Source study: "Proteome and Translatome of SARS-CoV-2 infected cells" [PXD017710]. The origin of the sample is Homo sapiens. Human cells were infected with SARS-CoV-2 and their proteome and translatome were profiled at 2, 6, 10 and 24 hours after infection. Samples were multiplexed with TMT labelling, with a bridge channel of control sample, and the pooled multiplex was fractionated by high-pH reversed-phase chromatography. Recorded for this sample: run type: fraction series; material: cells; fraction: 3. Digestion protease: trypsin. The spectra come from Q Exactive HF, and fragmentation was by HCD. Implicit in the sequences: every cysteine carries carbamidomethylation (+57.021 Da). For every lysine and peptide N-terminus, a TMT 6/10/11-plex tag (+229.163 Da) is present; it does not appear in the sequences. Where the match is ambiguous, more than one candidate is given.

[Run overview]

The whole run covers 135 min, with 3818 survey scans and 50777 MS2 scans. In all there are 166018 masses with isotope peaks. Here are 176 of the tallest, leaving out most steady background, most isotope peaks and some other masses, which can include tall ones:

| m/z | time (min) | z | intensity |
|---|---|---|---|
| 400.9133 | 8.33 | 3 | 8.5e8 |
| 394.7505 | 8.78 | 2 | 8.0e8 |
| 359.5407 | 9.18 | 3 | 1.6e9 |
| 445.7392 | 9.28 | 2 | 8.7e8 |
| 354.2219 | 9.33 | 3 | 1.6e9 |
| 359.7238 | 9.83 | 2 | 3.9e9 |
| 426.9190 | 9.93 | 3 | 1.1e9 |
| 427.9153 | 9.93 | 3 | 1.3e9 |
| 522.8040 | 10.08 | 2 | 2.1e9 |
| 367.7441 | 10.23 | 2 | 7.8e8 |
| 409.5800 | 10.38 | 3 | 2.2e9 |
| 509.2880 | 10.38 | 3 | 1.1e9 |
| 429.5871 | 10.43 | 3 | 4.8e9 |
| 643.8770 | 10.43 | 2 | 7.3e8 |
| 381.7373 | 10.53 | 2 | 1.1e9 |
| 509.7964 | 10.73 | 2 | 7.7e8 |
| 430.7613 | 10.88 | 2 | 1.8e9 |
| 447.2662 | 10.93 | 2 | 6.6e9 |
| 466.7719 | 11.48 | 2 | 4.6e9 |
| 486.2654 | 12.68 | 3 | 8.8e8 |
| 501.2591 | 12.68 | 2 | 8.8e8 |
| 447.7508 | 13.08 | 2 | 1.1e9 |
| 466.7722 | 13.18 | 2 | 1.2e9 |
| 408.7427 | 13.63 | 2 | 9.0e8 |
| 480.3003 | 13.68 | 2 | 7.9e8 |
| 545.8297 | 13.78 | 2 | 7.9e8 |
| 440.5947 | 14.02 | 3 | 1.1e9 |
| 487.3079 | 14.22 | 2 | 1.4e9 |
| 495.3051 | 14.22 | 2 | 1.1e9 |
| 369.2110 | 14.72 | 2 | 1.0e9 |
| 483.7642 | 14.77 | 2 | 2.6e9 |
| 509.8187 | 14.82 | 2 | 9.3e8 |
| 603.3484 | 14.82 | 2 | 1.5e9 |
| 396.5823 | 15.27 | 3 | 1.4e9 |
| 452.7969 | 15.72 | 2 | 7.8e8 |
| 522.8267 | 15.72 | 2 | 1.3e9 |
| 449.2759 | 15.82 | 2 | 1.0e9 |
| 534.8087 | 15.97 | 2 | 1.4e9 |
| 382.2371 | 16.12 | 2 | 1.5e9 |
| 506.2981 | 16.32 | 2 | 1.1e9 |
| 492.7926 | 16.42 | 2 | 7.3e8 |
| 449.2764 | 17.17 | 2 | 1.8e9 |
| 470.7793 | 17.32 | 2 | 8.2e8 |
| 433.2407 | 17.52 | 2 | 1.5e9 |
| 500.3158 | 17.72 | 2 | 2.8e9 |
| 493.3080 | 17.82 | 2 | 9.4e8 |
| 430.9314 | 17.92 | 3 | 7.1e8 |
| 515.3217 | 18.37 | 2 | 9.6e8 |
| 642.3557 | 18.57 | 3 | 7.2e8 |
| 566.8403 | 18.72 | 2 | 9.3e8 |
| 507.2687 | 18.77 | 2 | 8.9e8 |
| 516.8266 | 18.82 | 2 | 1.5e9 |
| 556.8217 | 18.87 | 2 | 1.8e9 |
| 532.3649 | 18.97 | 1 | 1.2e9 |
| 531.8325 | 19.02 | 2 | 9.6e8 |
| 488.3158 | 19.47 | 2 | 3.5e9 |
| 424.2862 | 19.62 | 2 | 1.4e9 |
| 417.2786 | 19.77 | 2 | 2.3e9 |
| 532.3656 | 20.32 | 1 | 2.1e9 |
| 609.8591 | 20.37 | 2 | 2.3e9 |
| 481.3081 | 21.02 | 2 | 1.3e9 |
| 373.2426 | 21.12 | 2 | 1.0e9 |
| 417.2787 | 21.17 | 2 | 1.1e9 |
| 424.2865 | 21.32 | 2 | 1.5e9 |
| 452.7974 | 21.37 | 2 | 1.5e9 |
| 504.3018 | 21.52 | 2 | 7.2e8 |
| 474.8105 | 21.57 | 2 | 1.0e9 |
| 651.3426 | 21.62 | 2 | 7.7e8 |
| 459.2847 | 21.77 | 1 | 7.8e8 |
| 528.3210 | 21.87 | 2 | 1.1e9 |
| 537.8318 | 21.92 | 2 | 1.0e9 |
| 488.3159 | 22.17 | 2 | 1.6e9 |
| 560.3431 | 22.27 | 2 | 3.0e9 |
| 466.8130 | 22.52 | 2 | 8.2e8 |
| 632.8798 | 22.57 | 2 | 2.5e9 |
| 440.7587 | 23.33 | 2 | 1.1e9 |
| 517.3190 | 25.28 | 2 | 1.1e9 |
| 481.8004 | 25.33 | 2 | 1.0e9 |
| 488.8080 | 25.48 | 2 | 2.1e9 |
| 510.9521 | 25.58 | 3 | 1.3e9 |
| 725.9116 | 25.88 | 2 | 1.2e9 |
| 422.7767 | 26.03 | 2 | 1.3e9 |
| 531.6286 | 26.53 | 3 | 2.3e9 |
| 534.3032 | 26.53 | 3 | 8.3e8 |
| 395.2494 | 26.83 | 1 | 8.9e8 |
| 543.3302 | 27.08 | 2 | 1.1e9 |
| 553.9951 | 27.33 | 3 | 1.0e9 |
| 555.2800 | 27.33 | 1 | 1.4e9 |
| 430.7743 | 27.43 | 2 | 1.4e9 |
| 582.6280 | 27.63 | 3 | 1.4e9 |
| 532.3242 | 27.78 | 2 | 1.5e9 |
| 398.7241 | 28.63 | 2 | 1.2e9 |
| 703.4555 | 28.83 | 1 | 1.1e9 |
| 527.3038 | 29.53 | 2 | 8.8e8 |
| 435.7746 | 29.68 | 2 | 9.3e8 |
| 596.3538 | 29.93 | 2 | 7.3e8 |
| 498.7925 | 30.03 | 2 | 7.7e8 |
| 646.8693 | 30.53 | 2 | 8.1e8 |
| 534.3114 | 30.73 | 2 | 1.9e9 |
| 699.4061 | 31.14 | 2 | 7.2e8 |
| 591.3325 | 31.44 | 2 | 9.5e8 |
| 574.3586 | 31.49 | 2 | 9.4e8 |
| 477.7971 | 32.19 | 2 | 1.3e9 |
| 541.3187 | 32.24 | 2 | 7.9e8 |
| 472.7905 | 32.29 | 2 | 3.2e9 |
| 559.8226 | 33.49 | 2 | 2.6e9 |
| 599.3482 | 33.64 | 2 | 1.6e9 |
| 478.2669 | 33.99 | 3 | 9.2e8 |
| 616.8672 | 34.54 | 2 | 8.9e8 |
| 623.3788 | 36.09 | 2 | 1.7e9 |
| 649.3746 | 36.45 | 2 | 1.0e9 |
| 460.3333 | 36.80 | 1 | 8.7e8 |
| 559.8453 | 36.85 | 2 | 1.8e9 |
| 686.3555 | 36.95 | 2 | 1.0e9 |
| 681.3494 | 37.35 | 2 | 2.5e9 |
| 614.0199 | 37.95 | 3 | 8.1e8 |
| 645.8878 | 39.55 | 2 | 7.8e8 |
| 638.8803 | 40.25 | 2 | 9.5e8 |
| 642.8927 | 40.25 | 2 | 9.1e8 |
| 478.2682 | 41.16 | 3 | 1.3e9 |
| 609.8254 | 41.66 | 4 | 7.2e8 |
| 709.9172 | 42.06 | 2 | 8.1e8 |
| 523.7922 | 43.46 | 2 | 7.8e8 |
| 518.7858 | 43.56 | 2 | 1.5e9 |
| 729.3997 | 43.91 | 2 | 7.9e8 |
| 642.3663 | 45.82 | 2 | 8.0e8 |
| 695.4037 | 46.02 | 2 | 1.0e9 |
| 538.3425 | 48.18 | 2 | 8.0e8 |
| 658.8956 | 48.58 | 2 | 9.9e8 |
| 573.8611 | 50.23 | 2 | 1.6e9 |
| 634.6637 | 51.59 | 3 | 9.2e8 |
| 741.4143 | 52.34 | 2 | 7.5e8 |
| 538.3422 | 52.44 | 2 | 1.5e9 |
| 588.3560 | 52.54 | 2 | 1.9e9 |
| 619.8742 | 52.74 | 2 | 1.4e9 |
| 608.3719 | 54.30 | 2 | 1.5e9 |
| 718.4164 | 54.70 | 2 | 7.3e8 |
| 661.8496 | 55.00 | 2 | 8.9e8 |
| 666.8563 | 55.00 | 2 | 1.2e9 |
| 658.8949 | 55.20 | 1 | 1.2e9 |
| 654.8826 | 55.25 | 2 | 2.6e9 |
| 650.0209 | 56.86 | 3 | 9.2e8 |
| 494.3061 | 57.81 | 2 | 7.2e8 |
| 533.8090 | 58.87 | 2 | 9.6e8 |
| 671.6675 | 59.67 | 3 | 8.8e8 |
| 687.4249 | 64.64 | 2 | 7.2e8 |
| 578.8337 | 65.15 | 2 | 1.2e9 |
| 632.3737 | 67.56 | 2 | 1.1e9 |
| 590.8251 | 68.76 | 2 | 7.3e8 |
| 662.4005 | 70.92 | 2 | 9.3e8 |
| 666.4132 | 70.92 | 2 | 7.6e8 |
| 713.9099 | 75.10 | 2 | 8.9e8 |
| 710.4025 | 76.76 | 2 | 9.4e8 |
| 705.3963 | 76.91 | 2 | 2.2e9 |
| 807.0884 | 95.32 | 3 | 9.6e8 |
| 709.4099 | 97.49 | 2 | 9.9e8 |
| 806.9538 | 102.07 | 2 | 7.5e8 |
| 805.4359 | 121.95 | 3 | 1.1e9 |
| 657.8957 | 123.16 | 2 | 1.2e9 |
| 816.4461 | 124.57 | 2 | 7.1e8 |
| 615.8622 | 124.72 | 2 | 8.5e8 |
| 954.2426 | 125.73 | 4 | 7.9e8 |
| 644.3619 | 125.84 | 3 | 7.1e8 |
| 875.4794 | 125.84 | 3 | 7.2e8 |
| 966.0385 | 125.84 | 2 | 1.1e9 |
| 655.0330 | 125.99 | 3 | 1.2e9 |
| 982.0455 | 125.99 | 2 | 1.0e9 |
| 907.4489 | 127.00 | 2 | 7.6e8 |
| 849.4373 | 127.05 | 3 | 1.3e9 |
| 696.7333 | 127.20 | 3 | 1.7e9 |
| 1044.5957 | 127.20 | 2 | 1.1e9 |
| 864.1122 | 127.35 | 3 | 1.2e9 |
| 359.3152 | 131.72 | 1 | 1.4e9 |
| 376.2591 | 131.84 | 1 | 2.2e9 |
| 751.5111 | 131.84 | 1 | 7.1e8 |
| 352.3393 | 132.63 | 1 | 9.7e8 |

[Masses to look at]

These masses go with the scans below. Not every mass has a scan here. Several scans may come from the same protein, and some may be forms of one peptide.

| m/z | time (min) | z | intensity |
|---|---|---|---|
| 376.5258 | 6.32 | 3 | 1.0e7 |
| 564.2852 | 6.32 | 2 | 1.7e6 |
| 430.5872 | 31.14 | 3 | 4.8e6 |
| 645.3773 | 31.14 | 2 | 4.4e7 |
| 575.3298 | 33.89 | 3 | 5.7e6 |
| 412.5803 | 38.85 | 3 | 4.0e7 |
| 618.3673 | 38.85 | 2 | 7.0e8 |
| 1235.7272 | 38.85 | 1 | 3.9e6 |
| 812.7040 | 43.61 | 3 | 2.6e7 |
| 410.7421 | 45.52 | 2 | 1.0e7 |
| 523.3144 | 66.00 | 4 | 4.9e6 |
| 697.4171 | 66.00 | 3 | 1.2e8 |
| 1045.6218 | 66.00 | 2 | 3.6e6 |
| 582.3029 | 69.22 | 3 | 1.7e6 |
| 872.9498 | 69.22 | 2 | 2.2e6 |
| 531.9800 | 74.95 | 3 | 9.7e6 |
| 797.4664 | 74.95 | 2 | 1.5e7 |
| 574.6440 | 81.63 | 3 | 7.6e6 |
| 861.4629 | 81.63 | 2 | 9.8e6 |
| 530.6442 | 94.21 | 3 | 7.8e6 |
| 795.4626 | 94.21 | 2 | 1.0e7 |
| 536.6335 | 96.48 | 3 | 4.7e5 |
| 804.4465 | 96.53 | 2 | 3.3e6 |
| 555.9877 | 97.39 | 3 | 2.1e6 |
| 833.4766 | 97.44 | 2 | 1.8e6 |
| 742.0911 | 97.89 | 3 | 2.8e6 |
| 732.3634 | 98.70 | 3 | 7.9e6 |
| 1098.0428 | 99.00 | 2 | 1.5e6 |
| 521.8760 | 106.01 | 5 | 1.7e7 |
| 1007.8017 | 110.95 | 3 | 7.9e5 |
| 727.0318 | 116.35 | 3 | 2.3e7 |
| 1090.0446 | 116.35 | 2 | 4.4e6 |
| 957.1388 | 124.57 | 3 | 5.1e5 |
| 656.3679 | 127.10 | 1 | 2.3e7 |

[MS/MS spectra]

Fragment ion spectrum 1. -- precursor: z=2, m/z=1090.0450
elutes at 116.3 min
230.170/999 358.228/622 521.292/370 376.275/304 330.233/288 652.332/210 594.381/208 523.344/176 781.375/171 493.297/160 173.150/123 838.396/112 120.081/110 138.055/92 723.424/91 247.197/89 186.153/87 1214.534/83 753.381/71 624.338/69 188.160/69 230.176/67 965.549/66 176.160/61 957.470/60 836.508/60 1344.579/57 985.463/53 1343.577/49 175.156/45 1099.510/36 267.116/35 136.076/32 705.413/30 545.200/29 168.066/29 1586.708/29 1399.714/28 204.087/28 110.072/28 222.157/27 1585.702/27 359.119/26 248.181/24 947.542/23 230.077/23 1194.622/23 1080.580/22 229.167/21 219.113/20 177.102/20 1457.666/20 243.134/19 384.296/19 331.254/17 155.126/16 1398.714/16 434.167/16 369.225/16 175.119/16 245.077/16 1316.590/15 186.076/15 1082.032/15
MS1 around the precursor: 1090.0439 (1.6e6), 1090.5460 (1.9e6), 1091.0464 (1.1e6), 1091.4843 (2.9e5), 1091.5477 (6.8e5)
Ion assignments: y1 376.28, y2 523.34, y3 594.38, y4 723.42, y5 836.51, y6 965.55, y7 1080.58, y8 1194.62, y10 1398.71, b1 358.23, b2 521.29, b3 652.33, b4 781.38, b5 838.40, b6 985.46, b7 1099.51, b8 1214.53, b9 1343.58, b11 1585.70, y4-H2O 705.41, y6-H2O 947.54, a1 330.23, a2 493.30, a3 624.34, a4 753.38, a6 957.47, int AF 219.11, int ND 230.08, int EL 243.13, int DE 245.08, int NDE 359.12, int GFND 434.17, imm. F 120.08, imm. Y 136.08, cleaved tag 230.17, b9 13C 1344.58, b11 13C 1586.71
Putative IDs:
  QYMEGFNDELEAFK 99%

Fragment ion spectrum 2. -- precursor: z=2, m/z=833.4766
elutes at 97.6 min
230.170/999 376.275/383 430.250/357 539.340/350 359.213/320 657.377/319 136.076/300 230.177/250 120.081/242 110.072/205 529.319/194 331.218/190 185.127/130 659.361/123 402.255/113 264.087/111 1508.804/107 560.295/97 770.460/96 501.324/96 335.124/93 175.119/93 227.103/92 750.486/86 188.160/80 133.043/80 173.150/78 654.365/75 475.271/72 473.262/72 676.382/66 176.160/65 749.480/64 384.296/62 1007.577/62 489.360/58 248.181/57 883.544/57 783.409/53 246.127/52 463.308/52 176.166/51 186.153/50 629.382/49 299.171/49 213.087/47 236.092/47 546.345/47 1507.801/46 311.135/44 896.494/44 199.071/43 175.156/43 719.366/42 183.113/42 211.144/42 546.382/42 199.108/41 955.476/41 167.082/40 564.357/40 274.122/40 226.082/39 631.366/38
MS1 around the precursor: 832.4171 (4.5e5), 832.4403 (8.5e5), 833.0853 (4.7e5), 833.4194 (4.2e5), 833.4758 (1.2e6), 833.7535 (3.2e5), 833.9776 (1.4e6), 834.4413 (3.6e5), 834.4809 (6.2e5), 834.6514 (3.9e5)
Ion assignments: y1 376.28, y2 539.34, y3 654.37, y4 783.41, y5 896.49, b1 359.21, b2 430.25, b3 529.32, b4 657.38, b5 770.46, b6 883.54, a1 331.22, a2 402.26, a3 501.32, a4 629.38, int AVQ 299.17, imm. Y 136.08, cleaved tag 230.17
Putative IDs:
  EAVQLLEDYK 99%

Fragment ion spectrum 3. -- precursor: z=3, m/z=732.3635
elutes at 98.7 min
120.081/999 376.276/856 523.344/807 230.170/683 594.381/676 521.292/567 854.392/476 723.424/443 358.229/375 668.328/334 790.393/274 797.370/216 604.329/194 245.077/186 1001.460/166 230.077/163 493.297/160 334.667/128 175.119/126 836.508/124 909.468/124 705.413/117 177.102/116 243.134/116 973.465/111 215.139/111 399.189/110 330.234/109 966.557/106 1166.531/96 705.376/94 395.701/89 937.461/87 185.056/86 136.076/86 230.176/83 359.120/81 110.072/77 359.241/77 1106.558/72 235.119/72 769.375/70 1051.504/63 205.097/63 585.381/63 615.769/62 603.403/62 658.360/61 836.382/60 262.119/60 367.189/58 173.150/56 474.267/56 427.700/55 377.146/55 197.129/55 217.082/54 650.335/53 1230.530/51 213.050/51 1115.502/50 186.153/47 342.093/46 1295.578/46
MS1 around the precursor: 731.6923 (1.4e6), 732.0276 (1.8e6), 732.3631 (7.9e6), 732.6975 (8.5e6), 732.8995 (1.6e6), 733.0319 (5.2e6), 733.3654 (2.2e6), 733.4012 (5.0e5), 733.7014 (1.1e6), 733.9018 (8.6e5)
Relative to scan 1, the neutral mass is about 15.99 Da heavier. Recurring here: scan 1's b1, b2, y1, y2, y3, y4 and y5. Shifted by that mass: that scan's b3 to 668.33, b4 to 797.37, b5 to 854.39, b6 to 1001.46, b7 to 1115.50.
Ion assignments: y1 376.28, y2 523.34, y3 594.38, y4 723.42, y5 836.51, b1 358.23, b2 521.29, b3 668.33, b4 797.37, b5 854.39, b6 1001.46, b7 1115.50, b8 1230.53, y4-H2O 705.41, b3-CH4SO 604.33, b5-CH4SO 790.39, b5-H2O 836.38, b6-CH4SO 937.46, b7-CH4SO 1051.50, b8-CH4SO 1166.53, b9-CH4SO 1295.58, a1 330.23, a2 493.30, a4 769.38, a6 973.47, int GF-CO 177.10, int GF 205.10, int EL-CO 215.14, int DE-CO 217.08, int ND 230.08, int EL 243.13, int DE 245.08, int FN 262.12, int NDE 359.12, int FND 377.15, imm. F 120.08, imm. Y 136.08, cleaved tag 230.17
Putative IDs:
  QYM(+15.99)EGFNDELEAFK 99%

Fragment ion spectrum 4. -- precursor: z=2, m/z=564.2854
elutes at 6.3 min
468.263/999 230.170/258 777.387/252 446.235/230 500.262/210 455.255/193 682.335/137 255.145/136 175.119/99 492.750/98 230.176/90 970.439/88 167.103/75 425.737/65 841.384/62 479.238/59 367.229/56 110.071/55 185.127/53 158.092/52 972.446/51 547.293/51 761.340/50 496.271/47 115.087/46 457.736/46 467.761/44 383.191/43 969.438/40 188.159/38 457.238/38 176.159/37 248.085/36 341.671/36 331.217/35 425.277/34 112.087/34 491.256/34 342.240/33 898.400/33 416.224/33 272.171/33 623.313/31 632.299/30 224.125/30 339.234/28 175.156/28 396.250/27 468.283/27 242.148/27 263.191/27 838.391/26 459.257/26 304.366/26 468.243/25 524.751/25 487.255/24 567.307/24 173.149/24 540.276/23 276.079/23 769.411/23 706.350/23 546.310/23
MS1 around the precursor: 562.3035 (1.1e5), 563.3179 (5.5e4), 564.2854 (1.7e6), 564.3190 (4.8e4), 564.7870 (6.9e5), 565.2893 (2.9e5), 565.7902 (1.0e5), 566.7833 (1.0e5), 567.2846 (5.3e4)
Ion assignments: y1 175.12, y2 272.17, y4 446.24, y6 632.30, y7 761.34, b1 367.23, b2 496.27, b3 567.31, b4 682.34, b4(2+) 341.67, y1-NH3 158.09, y2-NH3 255.15, b6-H2O 838.39, a1 339.23, imm. H 110.07, imm. R-NH3 112.09, cleaved tag 230.17
Putative IDs:
  HEADSSPR 99%

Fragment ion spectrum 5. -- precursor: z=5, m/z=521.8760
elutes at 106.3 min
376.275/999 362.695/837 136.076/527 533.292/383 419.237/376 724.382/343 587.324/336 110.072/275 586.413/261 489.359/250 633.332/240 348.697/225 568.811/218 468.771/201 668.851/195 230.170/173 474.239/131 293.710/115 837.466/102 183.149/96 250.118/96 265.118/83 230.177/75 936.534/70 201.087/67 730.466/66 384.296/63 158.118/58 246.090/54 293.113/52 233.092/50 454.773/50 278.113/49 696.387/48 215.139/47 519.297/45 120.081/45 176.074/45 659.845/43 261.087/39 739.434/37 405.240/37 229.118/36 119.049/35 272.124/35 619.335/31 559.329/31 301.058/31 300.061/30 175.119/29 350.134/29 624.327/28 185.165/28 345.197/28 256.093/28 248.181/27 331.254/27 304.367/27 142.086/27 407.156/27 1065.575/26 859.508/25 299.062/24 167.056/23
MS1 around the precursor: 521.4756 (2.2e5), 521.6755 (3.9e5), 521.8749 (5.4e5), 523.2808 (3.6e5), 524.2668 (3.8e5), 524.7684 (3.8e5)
Ion assignments: no assignments
Putative IDs: not identified

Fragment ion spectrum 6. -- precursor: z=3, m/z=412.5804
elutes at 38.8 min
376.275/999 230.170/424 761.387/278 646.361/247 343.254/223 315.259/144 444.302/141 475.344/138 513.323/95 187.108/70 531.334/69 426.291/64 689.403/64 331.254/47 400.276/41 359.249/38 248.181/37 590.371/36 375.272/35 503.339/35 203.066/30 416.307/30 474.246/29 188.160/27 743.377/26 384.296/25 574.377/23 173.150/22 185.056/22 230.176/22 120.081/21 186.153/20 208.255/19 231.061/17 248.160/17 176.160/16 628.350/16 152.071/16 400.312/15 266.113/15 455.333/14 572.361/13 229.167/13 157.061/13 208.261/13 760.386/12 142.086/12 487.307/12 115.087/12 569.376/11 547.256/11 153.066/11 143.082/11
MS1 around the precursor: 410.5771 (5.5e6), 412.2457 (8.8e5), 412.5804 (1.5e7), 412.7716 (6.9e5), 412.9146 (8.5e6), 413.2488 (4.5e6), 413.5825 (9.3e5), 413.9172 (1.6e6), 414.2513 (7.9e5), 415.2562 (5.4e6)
Ion assignments: y1 376.28, y2 475.34, y3 590.37, b1 343.25, b2 444.30, b3 531.33, b4 646.36, b5 761.39, y1-NH3 359.25, y3-H2O 572.36, b2-H2O 426.29, b3-H2O 513.32, b4-H2O 628.35, b5-H2O 743.38, a1 315.26, a2 416.31, a3 503.34, int SD-H2O 185.06, int SD 203.07, int DD 231.06, cleaved tag 230.17
Putative IDs:
  LTSDDVK 99%

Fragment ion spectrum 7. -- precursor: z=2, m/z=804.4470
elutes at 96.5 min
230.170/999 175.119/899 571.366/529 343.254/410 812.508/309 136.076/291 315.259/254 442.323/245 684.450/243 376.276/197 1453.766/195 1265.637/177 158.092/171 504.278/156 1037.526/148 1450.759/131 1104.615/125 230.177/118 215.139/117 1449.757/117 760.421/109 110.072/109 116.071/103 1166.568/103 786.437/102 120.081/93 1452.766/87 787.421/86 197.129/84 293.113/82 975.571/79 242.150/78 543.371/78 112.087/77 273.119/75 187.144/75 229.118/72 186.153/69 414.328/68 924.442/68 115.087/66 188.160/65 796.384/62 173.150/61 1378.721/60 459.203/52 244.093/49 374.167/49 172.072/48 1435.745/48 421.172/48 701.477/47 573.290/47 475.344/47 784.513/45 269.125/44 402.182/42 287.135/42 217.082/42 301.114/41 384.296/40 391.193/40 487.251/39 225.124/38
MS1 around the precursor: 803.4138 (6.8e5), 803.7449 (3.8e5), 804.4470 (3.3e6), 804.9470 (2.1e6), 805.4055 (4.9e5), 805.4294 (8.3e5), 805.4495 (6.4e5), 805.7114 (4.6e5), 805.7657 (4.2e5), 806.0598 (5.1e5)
Ion assignments: y1 175.12, y3 391.19, y4 504.28, y6 796.38, y7 924.44, y8 1037.53, y9 1166.57, y10 1265.64, b1 343.25, b2 442.32, b3 571.37, b4 684.45, b5 812.51, b6 975.57, b7 1104.62, y1-NH3 158.09, y2-NH3 273.12, y3-NH3 374.17, y4-NH3 487.25, a1 315.26, a2 414.33, a3 543.37, a5 784.51, int LT-CO 187.14, int LT-H2O 197.13, int LT 215.14, int TD 217.08, int VE 229.12, int IQ 242.15, int YE 293.11, int QYE 421.17, imm. R-NH3 112.09, imm. Y 136.08, cleaved tag 230.17
Putative IDs:
  LVEIQYELTDR 99%

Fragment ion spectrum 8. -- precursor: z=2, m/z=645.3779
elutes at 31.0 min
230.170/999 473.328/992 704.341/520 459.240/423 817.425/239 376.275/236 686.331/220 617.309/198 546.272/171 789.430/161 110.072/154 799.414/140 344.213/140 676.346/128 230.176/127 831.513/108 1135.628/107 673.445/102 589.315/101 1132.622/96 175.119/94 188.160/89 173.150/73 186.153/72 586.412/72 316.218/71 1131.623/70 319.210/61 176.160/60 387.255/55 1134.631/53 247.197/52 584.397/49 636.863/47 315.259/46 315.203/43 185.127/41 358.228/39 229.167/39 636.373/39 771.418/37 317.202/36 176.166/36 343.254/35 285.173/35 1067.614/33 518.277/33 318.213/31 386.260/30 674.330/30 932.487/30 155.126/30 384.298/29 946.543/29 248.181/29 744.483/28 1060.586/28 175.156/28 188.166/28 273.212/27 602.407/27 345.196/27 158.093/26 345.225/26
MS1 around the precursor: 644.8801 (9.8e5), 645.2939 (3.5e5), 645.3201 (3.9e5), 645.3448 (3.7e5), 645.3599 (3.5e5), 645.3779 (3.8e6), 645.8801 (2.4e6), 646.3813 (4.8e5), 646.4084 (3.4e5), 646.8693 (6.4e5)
Ion assignments: y1 376.28, y2 473.33, y3 586.41, y4 673.45, y5 744.48, y6 831.51, y7 946.54, b1 344.21, b2 459.24, b3 546.27, b4 617.31, b5 704.34, b6 817.43, b5-H2O 686.33, b6-H2O 799.41, a1 316.22, a3 518.28, a4 589.32, a5 676.35, a6 789.43, p-H2O(2+) 636.37, p-NH3(2+) 636.86, cleaved tag 230.17
Putative IDs:
  NDSASLPK 99%

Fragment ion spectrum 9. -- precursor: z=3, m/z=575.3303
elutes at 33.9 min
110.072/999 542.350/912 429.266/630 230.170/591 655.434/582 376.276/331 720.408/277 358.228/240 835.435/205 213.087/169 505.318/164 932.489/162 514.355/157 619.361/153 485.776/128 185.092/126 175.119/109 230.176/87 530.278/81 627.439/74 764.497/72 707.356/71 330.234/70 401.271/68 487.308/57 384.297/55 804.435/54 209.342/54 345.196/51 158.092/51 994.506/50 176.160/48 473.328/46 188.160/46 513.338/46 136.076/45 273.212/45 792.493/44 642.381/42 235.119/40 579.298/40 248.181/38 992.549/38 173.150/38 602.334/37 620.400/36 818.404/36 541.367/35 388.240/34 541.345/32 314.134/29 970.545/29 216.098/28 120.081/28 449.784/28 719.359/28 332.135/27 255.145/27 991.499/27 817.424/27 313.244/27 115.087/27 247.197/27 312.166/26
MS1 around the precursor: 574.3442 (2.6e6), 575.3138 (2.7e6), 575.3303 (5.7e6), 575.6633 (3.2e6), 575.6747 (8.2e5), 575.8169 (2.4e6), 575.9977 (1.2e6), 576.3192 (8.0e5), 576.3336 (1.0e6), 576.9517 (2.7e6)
Ion assignments: y1 376.28, y2 505.32, y3 619.36, y4 720.41, y5 835.44, y6 932.49, b1 358.23, b2 429.27, b3 542.35, b4 655.43, b5 792.49, y2-H2O 487.31, y3-NH3 602.33, y5-H2O 817.42, y5-NH3 818.40, b5-NH3(2+) 388.24, a1 330.23, a2 401.27, a3 514.36, a4 627.44, a5 764.50, int PD-CO 185.09, int PD 213.09, int TN 216.10, int HP 235.12, int PDT 314.13, imm. H 110.07, cleaved tag 230.17
Putative IDs:
  QAILHPDTNEK 99%

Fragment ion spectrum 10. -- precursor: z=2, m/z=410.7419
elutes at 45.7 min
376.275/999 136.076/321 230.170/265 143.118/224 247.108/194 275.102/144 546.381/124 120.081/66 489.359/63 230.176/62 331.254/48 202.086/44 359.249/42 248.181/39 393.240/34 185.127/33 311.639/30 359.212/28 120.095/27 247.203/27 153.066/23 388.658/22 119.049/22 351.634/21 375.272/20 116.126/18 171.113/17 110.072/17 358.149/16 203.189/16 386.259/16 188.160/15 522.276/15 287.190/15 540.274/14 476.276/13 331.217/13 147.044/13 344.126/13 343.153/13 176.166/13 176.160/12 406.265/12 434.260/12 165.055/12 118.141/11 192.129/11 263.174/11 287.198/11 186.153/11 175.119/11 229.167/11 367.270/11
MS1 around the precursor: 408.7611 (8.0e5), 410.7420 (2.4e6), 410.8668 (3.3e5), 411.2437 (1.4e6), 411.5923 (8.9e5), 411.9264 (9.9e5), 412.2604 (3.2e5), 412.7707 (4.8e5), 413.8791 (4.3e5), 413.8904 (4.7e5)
Ion assignments: no assignments
Putative IDs: none found

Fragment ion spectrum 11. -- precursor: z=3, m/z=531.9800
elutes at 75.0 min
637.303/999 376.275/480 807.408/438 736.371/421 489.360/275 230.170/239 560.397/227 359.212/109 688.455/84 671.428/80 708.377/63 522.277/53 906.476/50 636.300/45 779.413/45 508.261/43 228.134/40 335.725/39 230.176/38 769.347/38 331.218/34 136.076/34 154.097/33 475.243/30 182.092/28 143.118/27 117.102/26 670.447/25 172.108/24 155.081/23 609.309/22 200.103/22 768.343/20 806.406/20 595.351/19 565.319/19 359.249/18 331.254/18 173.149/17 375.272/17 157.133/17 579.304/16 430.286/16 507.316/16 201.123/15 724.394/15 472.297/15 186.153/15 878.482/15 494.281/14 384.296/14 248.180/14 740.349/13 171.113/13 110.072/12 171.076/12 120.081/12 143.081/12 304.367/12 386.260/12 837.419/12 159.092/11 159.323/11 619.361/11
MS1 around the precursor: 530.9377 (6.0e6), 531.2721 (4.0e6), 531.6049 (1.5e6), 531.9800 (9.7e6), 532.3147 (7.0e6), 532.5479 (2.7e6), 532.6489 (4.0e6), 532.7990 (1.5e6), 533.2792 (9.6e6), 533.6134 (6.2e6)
Ion assignments: y1 376.28, y2 489.36, y3 560.40, y4 688.46, b1 359.21, b2 522.28, b3 637.30, b4 736.37, b5 807.41, b6 906.48, y1-NH3 359.25, y4-H2O 670.45, y4-NH3 671.43, a1 331.22, a2 494.28, a3 609.31, a4 708.38, a5 779.41, a6 878.48, int VA-CO 143.12, int VA 171.11, int QA-CO 172.11, int QA 200.10, int VQ 228.13, imm. Y 136.08, cleaved tag 230.17
Putative IDs:
  EYDVAVQAIK 99%

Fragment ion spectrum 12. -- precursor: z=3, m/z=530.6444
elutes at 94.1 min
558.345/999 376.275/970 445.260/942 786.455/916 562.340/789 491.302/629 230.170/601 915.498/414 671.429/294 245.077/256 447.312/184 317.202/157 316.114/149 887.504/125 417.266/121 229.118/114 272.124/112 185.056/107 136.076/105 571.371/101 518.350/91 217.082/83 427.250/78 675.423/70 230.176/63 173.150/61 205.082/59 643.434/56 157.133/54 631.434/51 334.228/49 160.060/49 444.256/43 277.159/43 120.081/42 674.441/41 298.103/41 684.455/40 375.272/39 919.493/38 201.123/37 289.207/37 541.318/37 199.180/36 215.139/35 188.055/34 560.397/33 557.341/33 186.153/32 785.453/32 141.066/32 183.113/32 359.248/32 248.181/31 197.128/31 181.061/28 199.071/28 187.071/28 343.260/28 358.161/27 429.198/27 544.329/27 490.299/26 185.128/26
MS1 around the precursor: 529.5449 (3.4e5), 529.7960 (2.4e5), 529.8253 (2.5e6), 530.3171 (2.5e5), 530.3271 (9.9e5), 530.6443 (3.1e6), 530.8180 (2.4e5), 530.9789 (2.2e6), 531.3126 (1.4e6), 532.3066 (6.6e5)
Ion assignments: y1 376.28, y2 491.30, y3 562.34, y4 675.42, y6 919.49, b1 317.20, b2 445.26, b3 558.35, b4 671.43, b5 786.46, b6 915.50, y1-NH3 359.25, y3-H2O 544.33, b2-H2O 427.25, b3-NH3 541.32, a1 289.21, a2 417.27, a4 643.43, a6 887.50, int LA-CO 157.13, int LA 185.13, int AD 187.07, int ID-CO 201.12, int DE-CO 217.08, int ID 229.12, int DE 245.08, int IDE 358.16, int DELA 429.20, cleaved tag 230.17
Putative IDs:
  SQLIDELADK 99%

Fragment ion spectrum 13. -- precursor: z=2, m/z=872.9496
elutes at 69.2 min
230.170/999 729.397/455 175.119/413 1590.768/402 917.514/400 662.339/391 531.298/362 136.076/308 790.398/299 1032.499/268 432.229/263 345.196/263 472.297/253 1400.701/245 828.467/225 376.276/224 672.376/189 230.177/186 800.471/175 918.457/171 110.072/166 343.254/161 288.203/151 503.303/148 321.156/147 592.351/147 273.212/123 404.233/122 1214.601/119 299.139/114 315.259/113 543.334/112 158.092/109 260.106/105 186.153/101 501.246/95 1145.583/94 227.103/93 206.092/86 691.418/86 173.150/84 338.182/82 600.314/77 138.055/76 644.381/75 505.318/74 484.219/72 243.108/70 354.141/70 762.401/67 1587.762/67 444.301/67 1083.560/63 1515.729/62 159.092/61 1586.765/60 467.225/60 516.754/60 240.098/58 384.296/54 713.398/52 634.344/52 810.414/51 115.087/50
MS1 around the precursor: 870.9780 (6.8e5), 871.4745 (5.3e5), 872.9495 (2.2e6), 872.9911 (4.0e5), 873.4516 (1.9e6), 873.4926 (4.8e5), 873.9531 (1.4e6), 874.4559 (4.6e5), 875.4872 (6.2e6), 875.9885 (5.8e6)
Ion assignments: y1 175.12, y2 338.18, y3 501.25, y4 600.31, y5 713.40, y8 1083.56, y9 1214.60, y11 1400.70, b1 345.20, b2 432.23, b3 531.30, b4 662.34, b5 790.40, b6 918.46, b7 1032.50, b8 1145.58, y1-NH3 158.09, y2-NH3 321.16, y3-NH3 484.22, y6-NH3 810.41, a2 404.23, a3 503.30, a4 634.34, a5 762.40, int QN 243.11, int MQ 260.11, imm. Y 136.08, cleaved tag 230.17
Putative IDs:
  DSVMQQNLVYYR 99%
Apparently also in the isolation window: LEAEGVPEVSEK/2 at m/z 872.99, with y1 376.28, b2 472.30, y2 505.32, b3 543.33, y3 592.35, b4 672.38, y4 691.42, b5 729.40, b6 828.47, y6 917.51

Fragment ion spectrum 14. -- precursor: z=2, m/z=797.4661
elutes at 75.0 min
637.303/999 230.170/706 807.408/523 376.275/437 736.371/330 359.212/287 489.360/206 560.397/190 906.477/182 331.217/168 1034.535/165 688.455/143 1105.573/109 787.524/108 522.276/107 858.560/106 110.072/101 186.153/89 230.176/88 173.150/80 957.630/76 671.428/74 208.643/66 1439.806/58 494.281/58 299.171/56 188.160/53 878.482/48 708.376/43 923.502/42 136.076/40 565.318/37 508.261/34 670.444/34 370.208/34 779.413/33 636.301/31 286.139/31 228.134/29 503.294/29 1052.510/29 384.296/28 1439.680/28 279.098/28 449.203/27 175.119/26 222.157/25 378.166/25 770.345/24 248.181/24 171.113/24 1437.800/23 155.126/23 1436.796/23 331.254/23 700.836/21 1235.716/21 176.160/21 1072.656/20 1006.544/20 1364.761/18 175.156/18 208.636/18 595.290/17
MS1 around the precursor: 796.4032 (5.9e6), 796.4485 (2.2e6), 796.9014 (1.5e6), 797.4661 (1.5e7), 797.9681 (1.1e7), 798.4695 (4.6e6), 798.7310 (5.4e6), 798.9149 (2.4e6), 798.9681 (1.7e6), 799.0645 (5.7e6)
The same neutral mass as scan 11, in a different charge state and at about the same time. The peaks in common include that scan's b3, b4, b5, b6, y1, y2, y3 and y4.
Ion assignments: y1 376.28, y2 489.36, y3 560.40, y4 688.46, y5 787.52, y6 858.56, y7 957.63, y8 1072.66, y9 1235.72, b1 359.21, b2 522.28, b3 637.30, b4 736.37, b5 807.41, b6 906.48, b7 1034.54, b8 1105.57, y4-H2O 670.44, y4-NH3 671.43, a1 331.22, a2 494.28, a4 708.38, a5 779.41, a6 878.48, a7 1006.54, int VA 171.11, int VQ 228.13, int YD 279.10, int DVA 286.14, int AVQ 299.17, int AVQA 370.21, int YDV 378.17, int YDVA 449.20, imm. Y 136.08, cleaved tag 230.17
Putative IDs:
  EYDVAVQAIK 99%

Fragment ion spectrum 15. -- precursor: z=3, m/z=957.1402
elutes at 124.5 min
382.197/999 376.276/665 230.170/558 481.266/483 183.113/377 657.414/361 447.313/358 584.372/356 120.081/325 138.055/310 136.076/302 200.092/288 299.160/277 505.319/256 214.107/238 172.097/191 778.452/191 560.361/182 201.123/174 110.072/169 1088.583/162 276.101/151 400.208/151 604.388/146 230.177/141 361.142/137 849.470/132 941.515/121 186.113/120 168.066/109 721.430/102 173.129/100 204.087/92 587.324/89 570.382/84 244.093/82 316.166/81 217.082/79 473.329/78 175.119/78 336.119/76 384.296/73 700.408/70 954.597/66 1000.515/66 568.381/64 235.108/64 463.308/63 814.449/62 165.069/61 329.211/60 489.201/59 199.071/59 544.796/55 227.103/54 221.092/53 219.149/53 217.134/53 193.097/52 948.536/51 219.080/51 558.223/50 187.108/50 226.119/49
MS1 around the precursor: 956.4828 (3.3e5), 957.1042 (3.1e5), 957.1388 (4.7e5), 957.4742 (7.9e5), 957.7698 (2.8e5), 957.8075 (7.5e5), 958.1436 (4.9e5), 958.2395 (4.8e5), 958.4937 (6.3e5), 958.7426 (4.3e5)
Ion assignments: y1 376.28, y2 463.31, y3 560.36, y4 657.41, y4(2+) 329.21, b3 587.32, b4 700.41, b5 814.45, b7 1000.52, imm. F 120.08, cleaved tag 230.17
Putative IDs:
  IEDLNEGM(+15.99)DFDTMDIDLPPSK 50%
  IEDLNEGMDFDTM(+15.99)DIDLPPSK 40%

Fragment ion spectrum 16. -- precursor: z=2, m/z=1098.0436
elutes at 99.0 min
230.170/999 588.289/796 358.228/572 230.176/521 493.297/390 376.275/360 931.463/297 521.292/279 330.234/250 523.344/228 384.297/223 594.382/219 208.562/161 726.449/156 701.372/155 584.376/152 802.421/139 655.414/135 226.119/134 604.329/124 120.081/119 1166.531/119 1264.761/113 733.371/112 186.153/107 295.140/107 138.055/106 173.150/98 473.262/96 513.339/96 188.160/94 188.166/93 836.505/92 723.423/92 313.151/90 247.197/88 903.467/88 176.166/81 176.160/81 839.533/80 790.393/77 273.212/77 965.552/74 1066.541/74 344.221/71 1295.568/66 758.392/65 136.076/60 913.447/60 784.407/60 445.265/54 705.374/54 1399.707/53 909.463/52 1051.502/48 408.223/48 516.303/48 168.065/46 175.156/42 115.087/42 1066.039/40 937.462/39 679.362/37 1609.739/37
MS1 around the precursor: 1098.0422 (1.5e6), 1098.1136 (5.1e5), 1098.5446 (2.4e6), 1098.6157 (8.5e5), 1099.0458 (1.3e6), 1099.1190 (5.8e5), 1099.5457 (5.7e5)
The same neutral mass as scan 3, in a different charge state and at about the same time. Shared peaks include scan 3's b1, b2, y1, y2, y3, y4 and y5.
Ion assignments: y1 376.28, y2 523.34, y3 594.38, y4 723.42, y5 836.51, y6 965.55, b1 358.23, b2 521.29, b3-CH4SO 604.33, b4-CH4SO 733.37, b5-CH4SO 790.39, b6-CH4SO 937.46, b7-CH4SO 1051.50, b8-CH4SO 1166.53, b9-CH4SO 1295.57, a1 330.23, a2 493.30, p-CH4SO(2+) 1066.04, imm. F 120.08, imm. Y 136.08, cleaved tag 230.17, p-CH4SO(2+) 13C 1066.54
Putative IDs:
  QYM(+15.99)EGFNDELEAFK 99%

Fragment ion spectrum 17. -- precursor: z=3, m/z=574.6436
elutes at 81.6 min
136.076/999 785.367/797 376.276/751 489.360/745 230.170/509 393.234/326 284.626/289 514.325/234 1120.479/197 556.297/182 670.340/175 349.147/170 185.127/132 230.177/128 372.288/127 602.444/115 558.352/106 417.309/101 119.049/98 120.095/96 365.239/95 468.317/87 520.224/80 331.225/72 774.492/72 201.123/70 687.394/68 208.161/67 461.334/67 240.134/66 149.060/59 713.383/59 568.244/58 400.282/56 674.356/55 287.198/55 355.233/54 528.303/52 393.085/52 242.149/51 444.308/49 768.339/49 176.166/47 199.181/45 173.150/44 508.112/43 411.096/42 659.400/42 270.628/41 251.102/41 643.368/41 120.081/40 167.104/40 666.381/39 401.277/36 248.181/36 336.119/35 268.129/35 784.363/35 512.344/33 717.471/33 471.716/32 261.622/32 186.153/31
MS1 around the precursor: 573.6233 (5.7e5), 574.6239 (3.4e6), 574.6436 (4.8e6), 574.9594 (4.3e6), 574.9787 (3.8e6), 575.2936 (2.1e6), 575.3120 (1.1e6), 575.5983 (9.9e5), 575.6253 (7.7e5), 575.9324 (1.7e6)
Ion assignments: y1 376.28, y2 489.36, y3 602.44, y4 717.47, y5 774.49, b1 393.23, b2 556.30, b3 670.34, b4 785.37, b7 1120.48, b4-NH3 768.34, a1 365.24, a2 528.30, int DYG 336.12, imm. Y 136.08, cleaved tag 230.17
Putative IDs:
  YYNDYGDIIK 99%

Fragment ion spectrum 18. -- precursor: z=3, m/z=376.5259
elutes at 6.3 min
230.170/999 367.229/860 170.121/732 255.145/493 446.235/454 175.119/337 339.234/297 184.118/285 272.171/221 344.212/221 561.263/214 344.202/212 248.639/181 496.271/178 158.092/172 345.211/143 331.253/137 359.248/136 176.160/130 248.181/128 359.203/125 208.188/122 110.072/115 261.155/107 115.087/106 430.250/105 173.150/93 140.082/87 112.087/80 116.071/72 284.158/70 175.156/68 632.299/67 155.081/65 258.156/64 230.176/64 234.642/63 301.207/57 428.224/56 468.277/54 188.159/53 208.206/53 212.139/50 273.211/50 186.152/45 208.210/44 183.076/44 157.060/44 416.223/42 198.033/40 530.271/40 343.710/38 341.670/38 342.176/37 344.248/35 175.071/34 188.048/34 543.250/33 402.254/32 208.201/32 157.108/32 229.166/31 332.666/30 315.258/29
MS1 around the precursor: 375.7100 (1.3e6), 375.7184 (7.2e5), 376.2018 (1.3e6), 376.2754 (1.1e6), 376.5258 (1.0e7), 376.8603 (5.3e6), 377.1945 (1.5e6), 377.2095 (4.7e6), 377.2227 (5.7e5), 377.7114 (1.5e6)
The same neutral mass as scan 4, in a different charge state and at about the same time. Shared peaks include that scan's b1, b2, b4(2+), y1, y2, y4 and y6.
Ion assignments: y1 175.12, y2 272.17, y3 359.20, y4 446.24, y5 561.26, y6 632.30, b1 367.23, b1(2+) 184.12, b2 496.27, b2(2+) 248.64, b3(2+) 284.16, b4(2+) 341.67, y1-H2O 157.11, y1-NH3 158.09, y2-NH3 255.15, y3-NH3 342.18, y4-H2O 428.22, y5-H2O 543.25, b4-H2O(2+) 332.67, a1 339.23, a2 468.28, int SS-H2O 157.06, int SS 175.07, imm. H 110.07, imm. R-NH3 112.09, cleaved tag 230.17
Putative IDs:
  HEADSSPR 99%

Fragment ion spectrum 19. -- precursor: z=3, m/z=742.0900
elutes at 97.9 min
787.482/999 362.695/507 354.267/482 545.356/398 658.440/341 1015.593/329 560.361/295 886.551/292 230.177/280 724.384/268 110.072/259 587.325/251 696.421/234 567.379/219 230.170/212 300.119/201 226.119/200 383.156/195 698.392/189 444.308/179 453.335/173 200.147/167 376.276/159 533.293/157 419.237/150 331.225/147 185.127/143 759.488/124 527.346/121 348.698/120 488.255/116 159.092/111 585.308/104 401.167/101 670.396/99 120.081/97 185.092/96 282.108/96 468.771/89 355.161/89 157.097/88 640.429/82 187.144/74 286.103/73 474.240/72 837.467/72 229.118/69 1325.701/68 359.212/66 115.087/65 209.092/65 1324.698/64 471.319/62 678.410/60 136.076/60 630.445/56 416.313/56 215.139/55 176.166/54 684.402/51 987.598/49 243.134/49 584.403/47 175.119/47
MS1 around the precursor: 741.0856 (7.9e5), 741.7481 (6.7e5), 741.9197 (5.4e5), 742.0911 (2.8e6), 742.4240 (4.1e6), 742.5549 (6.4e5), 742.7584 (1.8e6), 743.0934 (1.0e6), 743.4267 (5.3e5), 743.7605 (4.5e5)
Ion assignments: no assignments
Putative IDs: no peptide assigned

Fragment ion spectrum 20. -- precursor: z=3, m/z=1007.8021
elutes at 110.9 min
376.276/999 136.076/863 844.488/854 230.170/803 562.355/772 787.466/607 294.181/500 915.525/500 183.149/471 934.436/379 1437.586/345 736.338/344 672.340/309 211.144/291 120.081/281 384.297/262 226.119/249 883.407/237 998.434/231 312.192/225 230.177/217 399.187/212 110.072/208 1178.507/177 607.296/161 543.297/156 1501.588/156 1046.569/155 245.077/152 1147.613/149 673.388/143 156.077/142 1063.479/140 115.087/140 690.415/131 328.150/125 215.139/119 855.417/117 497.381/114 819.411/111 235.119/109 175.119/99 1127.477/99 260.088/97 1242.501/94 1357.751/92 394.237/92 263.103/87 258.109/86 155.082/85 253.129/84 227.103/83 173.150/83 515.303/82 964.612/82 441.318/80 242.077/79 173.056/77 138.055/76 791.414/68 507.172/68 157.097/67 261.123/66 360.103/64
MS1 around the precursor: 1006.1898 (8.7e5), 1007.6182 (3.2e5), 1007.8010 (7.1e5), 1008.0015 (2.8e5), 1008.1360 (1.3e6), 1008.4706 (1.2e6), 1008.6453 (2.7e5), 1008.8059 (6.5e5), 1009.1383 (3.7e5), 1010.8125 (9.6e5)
Ion assignments: y1 376.28, y2 562.36, y3 690.42, y4 787.47, y4(2+) 394.24, y5 844.49, y6 915.53, y7 1046.57, y8 1147.61, y10 1357.75, b3 607.30, b4 736.34, b5 883.41, b6 998.43, b7 1127.48, b8 1242.50, b11 1501.59, y3-NH3 673.39, b3-CH4SO 543.30, b4-CH4SO 672.34, b5-CH4SO 819.41, b6-CH4SO 934.44, b7-CH4SO 1063.48, b8-CH4SO 1178.51, b11-CH4SO 1437.59, a5 855.42, int GP 155.08, int GD 173.06, int PL-CO 183.15, int PL 211.14, int LT 215.14, int PQ 226.12, int DSG-H2O 242.08, int DE 245.08, int DSG 260.09, int YP 261.12, int FD 263.10, int PLT-H2O 294.18, int PLT 312.19, int DED 360.10, int FDED 507.17, imm. F 120.08, imm. Y 136.08, cleaved tag 230.17
Putative IDs:
  M(+15.99)TEEFDEDSGDYPLTMAGPQWK 99%

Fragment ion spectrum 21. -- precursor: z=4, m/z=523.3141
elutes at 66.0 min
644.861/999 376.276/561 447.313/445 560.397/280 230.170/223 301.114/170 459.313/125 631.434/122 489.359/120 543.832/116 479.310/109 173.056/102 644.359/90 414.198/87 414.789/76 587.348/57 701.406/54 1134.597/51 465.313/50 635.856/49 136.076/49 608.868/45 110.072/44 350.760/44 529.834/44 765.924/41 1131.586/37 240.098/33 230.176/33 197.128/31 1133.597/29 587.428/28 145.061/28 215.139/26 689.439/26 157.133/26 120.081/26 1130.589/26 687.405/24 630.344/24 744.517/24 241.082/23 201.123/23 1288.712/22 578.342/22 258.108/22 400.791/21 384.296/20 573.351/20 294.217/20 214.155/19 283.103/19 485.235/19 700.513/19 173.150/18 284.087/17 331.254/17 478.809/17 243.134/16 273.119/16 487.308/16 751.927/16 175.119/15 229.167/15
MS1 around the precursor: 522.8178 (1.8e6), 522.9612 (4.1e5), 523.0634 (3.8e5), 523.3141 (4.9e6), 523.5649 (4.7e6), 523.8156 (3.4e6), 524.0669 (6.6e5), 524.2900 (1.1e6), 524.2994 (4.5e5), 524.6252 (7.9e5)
Ion assignments: y1 376.28, y2 447.31, y3 560.40, y4 689.44, b1 587.43, b1(2+) 294.22, b2 700.51, b2(2+) 350.76, b3(2+) 414.79, b4(2+) 479.31, b5(2+) 543.83, b6(2+) 587.35, b7 1288.71, b7(2+) 644.86, b8(2+) 701.41, b9(2+) 765.92, b6-H2O(2+) 578.34, b7-H2O(2+) 635.86, int LE-CO 215.14, int QE-H2O 240.10, int LE 243.13, int QE 258.11, cleaved tag 230.17
Putative IDs:
  KLQEESDLELAK 99%

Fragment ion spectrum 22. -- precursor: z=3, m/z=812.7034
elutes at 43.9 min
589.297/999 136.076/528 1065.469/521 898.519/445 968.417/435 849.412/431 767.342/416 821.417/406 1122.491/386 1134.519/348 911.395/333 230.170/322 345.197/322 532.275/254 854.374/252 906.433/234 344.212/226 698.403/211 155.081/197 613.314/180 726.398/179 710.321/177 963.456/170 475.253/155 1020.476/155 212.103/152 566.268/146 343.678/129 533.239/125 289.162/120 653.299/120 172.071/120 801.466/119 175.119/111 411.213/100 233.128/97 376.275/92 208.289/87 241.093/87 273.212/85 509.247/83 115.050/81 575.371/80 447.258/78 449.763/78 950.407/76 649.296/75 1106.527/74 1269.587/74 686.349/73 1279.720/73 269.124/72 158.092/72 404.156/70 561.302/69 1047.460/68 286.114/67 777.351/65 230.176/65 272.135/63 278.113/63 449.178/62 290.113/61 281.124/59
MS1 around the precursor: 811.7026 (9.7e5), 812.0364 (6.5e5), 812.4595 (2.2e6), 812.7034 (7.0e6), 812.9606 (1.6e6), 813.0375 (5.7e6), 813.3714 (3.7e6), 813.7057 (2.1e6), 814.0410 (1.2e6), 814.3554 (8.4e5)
Ion assignments: no assignments
Putative IDs: not identified

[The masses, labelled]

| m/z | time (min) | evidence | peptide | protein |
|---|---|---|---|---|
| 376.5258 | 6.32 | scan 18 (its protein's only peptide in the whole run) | HEADSSPR | HAX1 (rests on one peptide) |
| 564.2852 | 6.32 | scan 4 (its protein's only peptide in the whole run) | HEADSSPR | HAX1 (rests on one peptide) |
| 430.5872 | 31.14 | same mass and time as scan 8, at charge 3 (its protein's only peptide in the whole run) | NDSASLPK | C1orf174 (rests on one peptide) |
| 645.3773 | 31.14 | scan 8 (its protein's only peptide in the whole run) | NDSASLPK | C1orf174 (rests on one peptide) |
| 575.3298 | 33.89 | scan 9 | QAILHPDTNEK | SFXN5 |
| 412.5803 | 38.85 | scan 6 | LTSDDVK | RPS13 (or a close relative) |
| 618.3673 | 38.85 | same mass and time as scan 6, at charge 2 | LTSDDVK | RPS13 (or a close relative) |
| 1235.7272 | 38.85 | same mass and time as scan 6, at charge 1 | LTSDDVK | RPS13 (or a close relative) |
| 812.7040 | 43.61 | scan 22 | no label | - |
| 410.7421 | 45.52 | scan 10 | no label | - |
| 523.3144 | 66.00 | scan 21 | KLQEESDLELAK | EIF3J |
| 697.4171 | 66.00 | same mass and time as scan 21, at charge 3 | KLQEESDLELAK | EIF3J |
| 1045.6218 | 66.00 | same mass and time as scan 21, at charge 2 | KLQEESDLELAK | EIF3J |
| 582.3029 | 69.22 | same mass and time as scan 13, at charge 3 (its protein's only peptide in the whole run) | DSVMQQNLVYYR | P3H4 (rests on one peptide) |
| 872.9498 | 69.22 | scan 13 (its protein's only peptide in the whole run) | DSVMQQNLVYYR | P3H4 (rests on one peptide) |
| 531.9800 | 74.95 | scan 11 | EYDVAVQAIK | STAG2 |
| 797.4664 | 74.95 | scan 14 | EYDVAVQAIK | STAG2 |
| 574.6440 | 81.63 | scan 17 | YYNDYGDIIK | STAG2 (or a close relative) |
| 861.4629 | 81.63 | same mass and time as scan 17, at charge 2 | YYNDYGDIIK | STAG2 (or a close relative) |
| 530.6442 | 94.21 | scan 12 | SQLIDELADK | STAG2 |
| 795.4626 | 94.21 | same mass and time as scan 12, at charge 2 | SQLIDELADK | STAG2 |
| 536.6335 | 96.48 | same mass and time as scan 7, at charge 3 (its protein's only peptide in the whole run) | LVEIQYELTDR | GIT2 (rests on one peptide) |
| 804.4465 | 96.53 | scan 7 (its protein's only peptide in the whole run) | LVEIQYELTDR | GIT2 (rests on one peptide) |
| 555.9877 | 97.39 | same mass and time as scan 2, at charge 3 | EAVQLLEDYK | SFXN5 |
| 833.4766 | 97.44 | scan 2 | EAVQLLEDYK | SFXN5 |
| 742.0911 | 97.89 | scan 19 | no label | - |
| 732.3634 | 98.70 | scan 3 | QYM(+15.99)EGFNDELEAFK | CDC37 |
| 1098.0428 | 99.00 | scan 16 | QYM(+15.99)EGFNDELEAFK | CDC37 |
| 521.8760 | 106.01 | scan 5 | no label | - |
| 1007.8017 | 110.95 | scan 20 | M(+15.99)TEEFDEDSGDYPLTMAGPQWK | STAG2 |
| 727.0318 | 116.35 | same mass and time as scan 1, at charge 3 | QYMEGFNDELEAFK | CDC37 |
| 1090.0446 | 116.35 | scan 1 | QYMEGFNDELEAFK | CDC37 |
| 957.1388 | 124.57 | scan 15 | IEDLNEGM(+15.99)DFDTMDIDLPPSK (site uncertain) | STAG2 |
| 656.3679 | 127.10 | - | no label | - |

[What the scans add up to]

- Scans 2 and 9: 2 peptides of Sideroflexin-5 (SFXN5, Q8TD22). These scans cover residues 62-71 and 92-102 of its 340 residues.
- Scans 11, 12, 14, 15, 17 and 20: 5 peptides of Cohesin subunit SA-2 (STAG2, Q8N3U4). These scans cover residues 148-169, 383-392, 655-664, 892-901 and 1182-1202 of its 1231 residues. 1 of the peptides could also come from a close relative.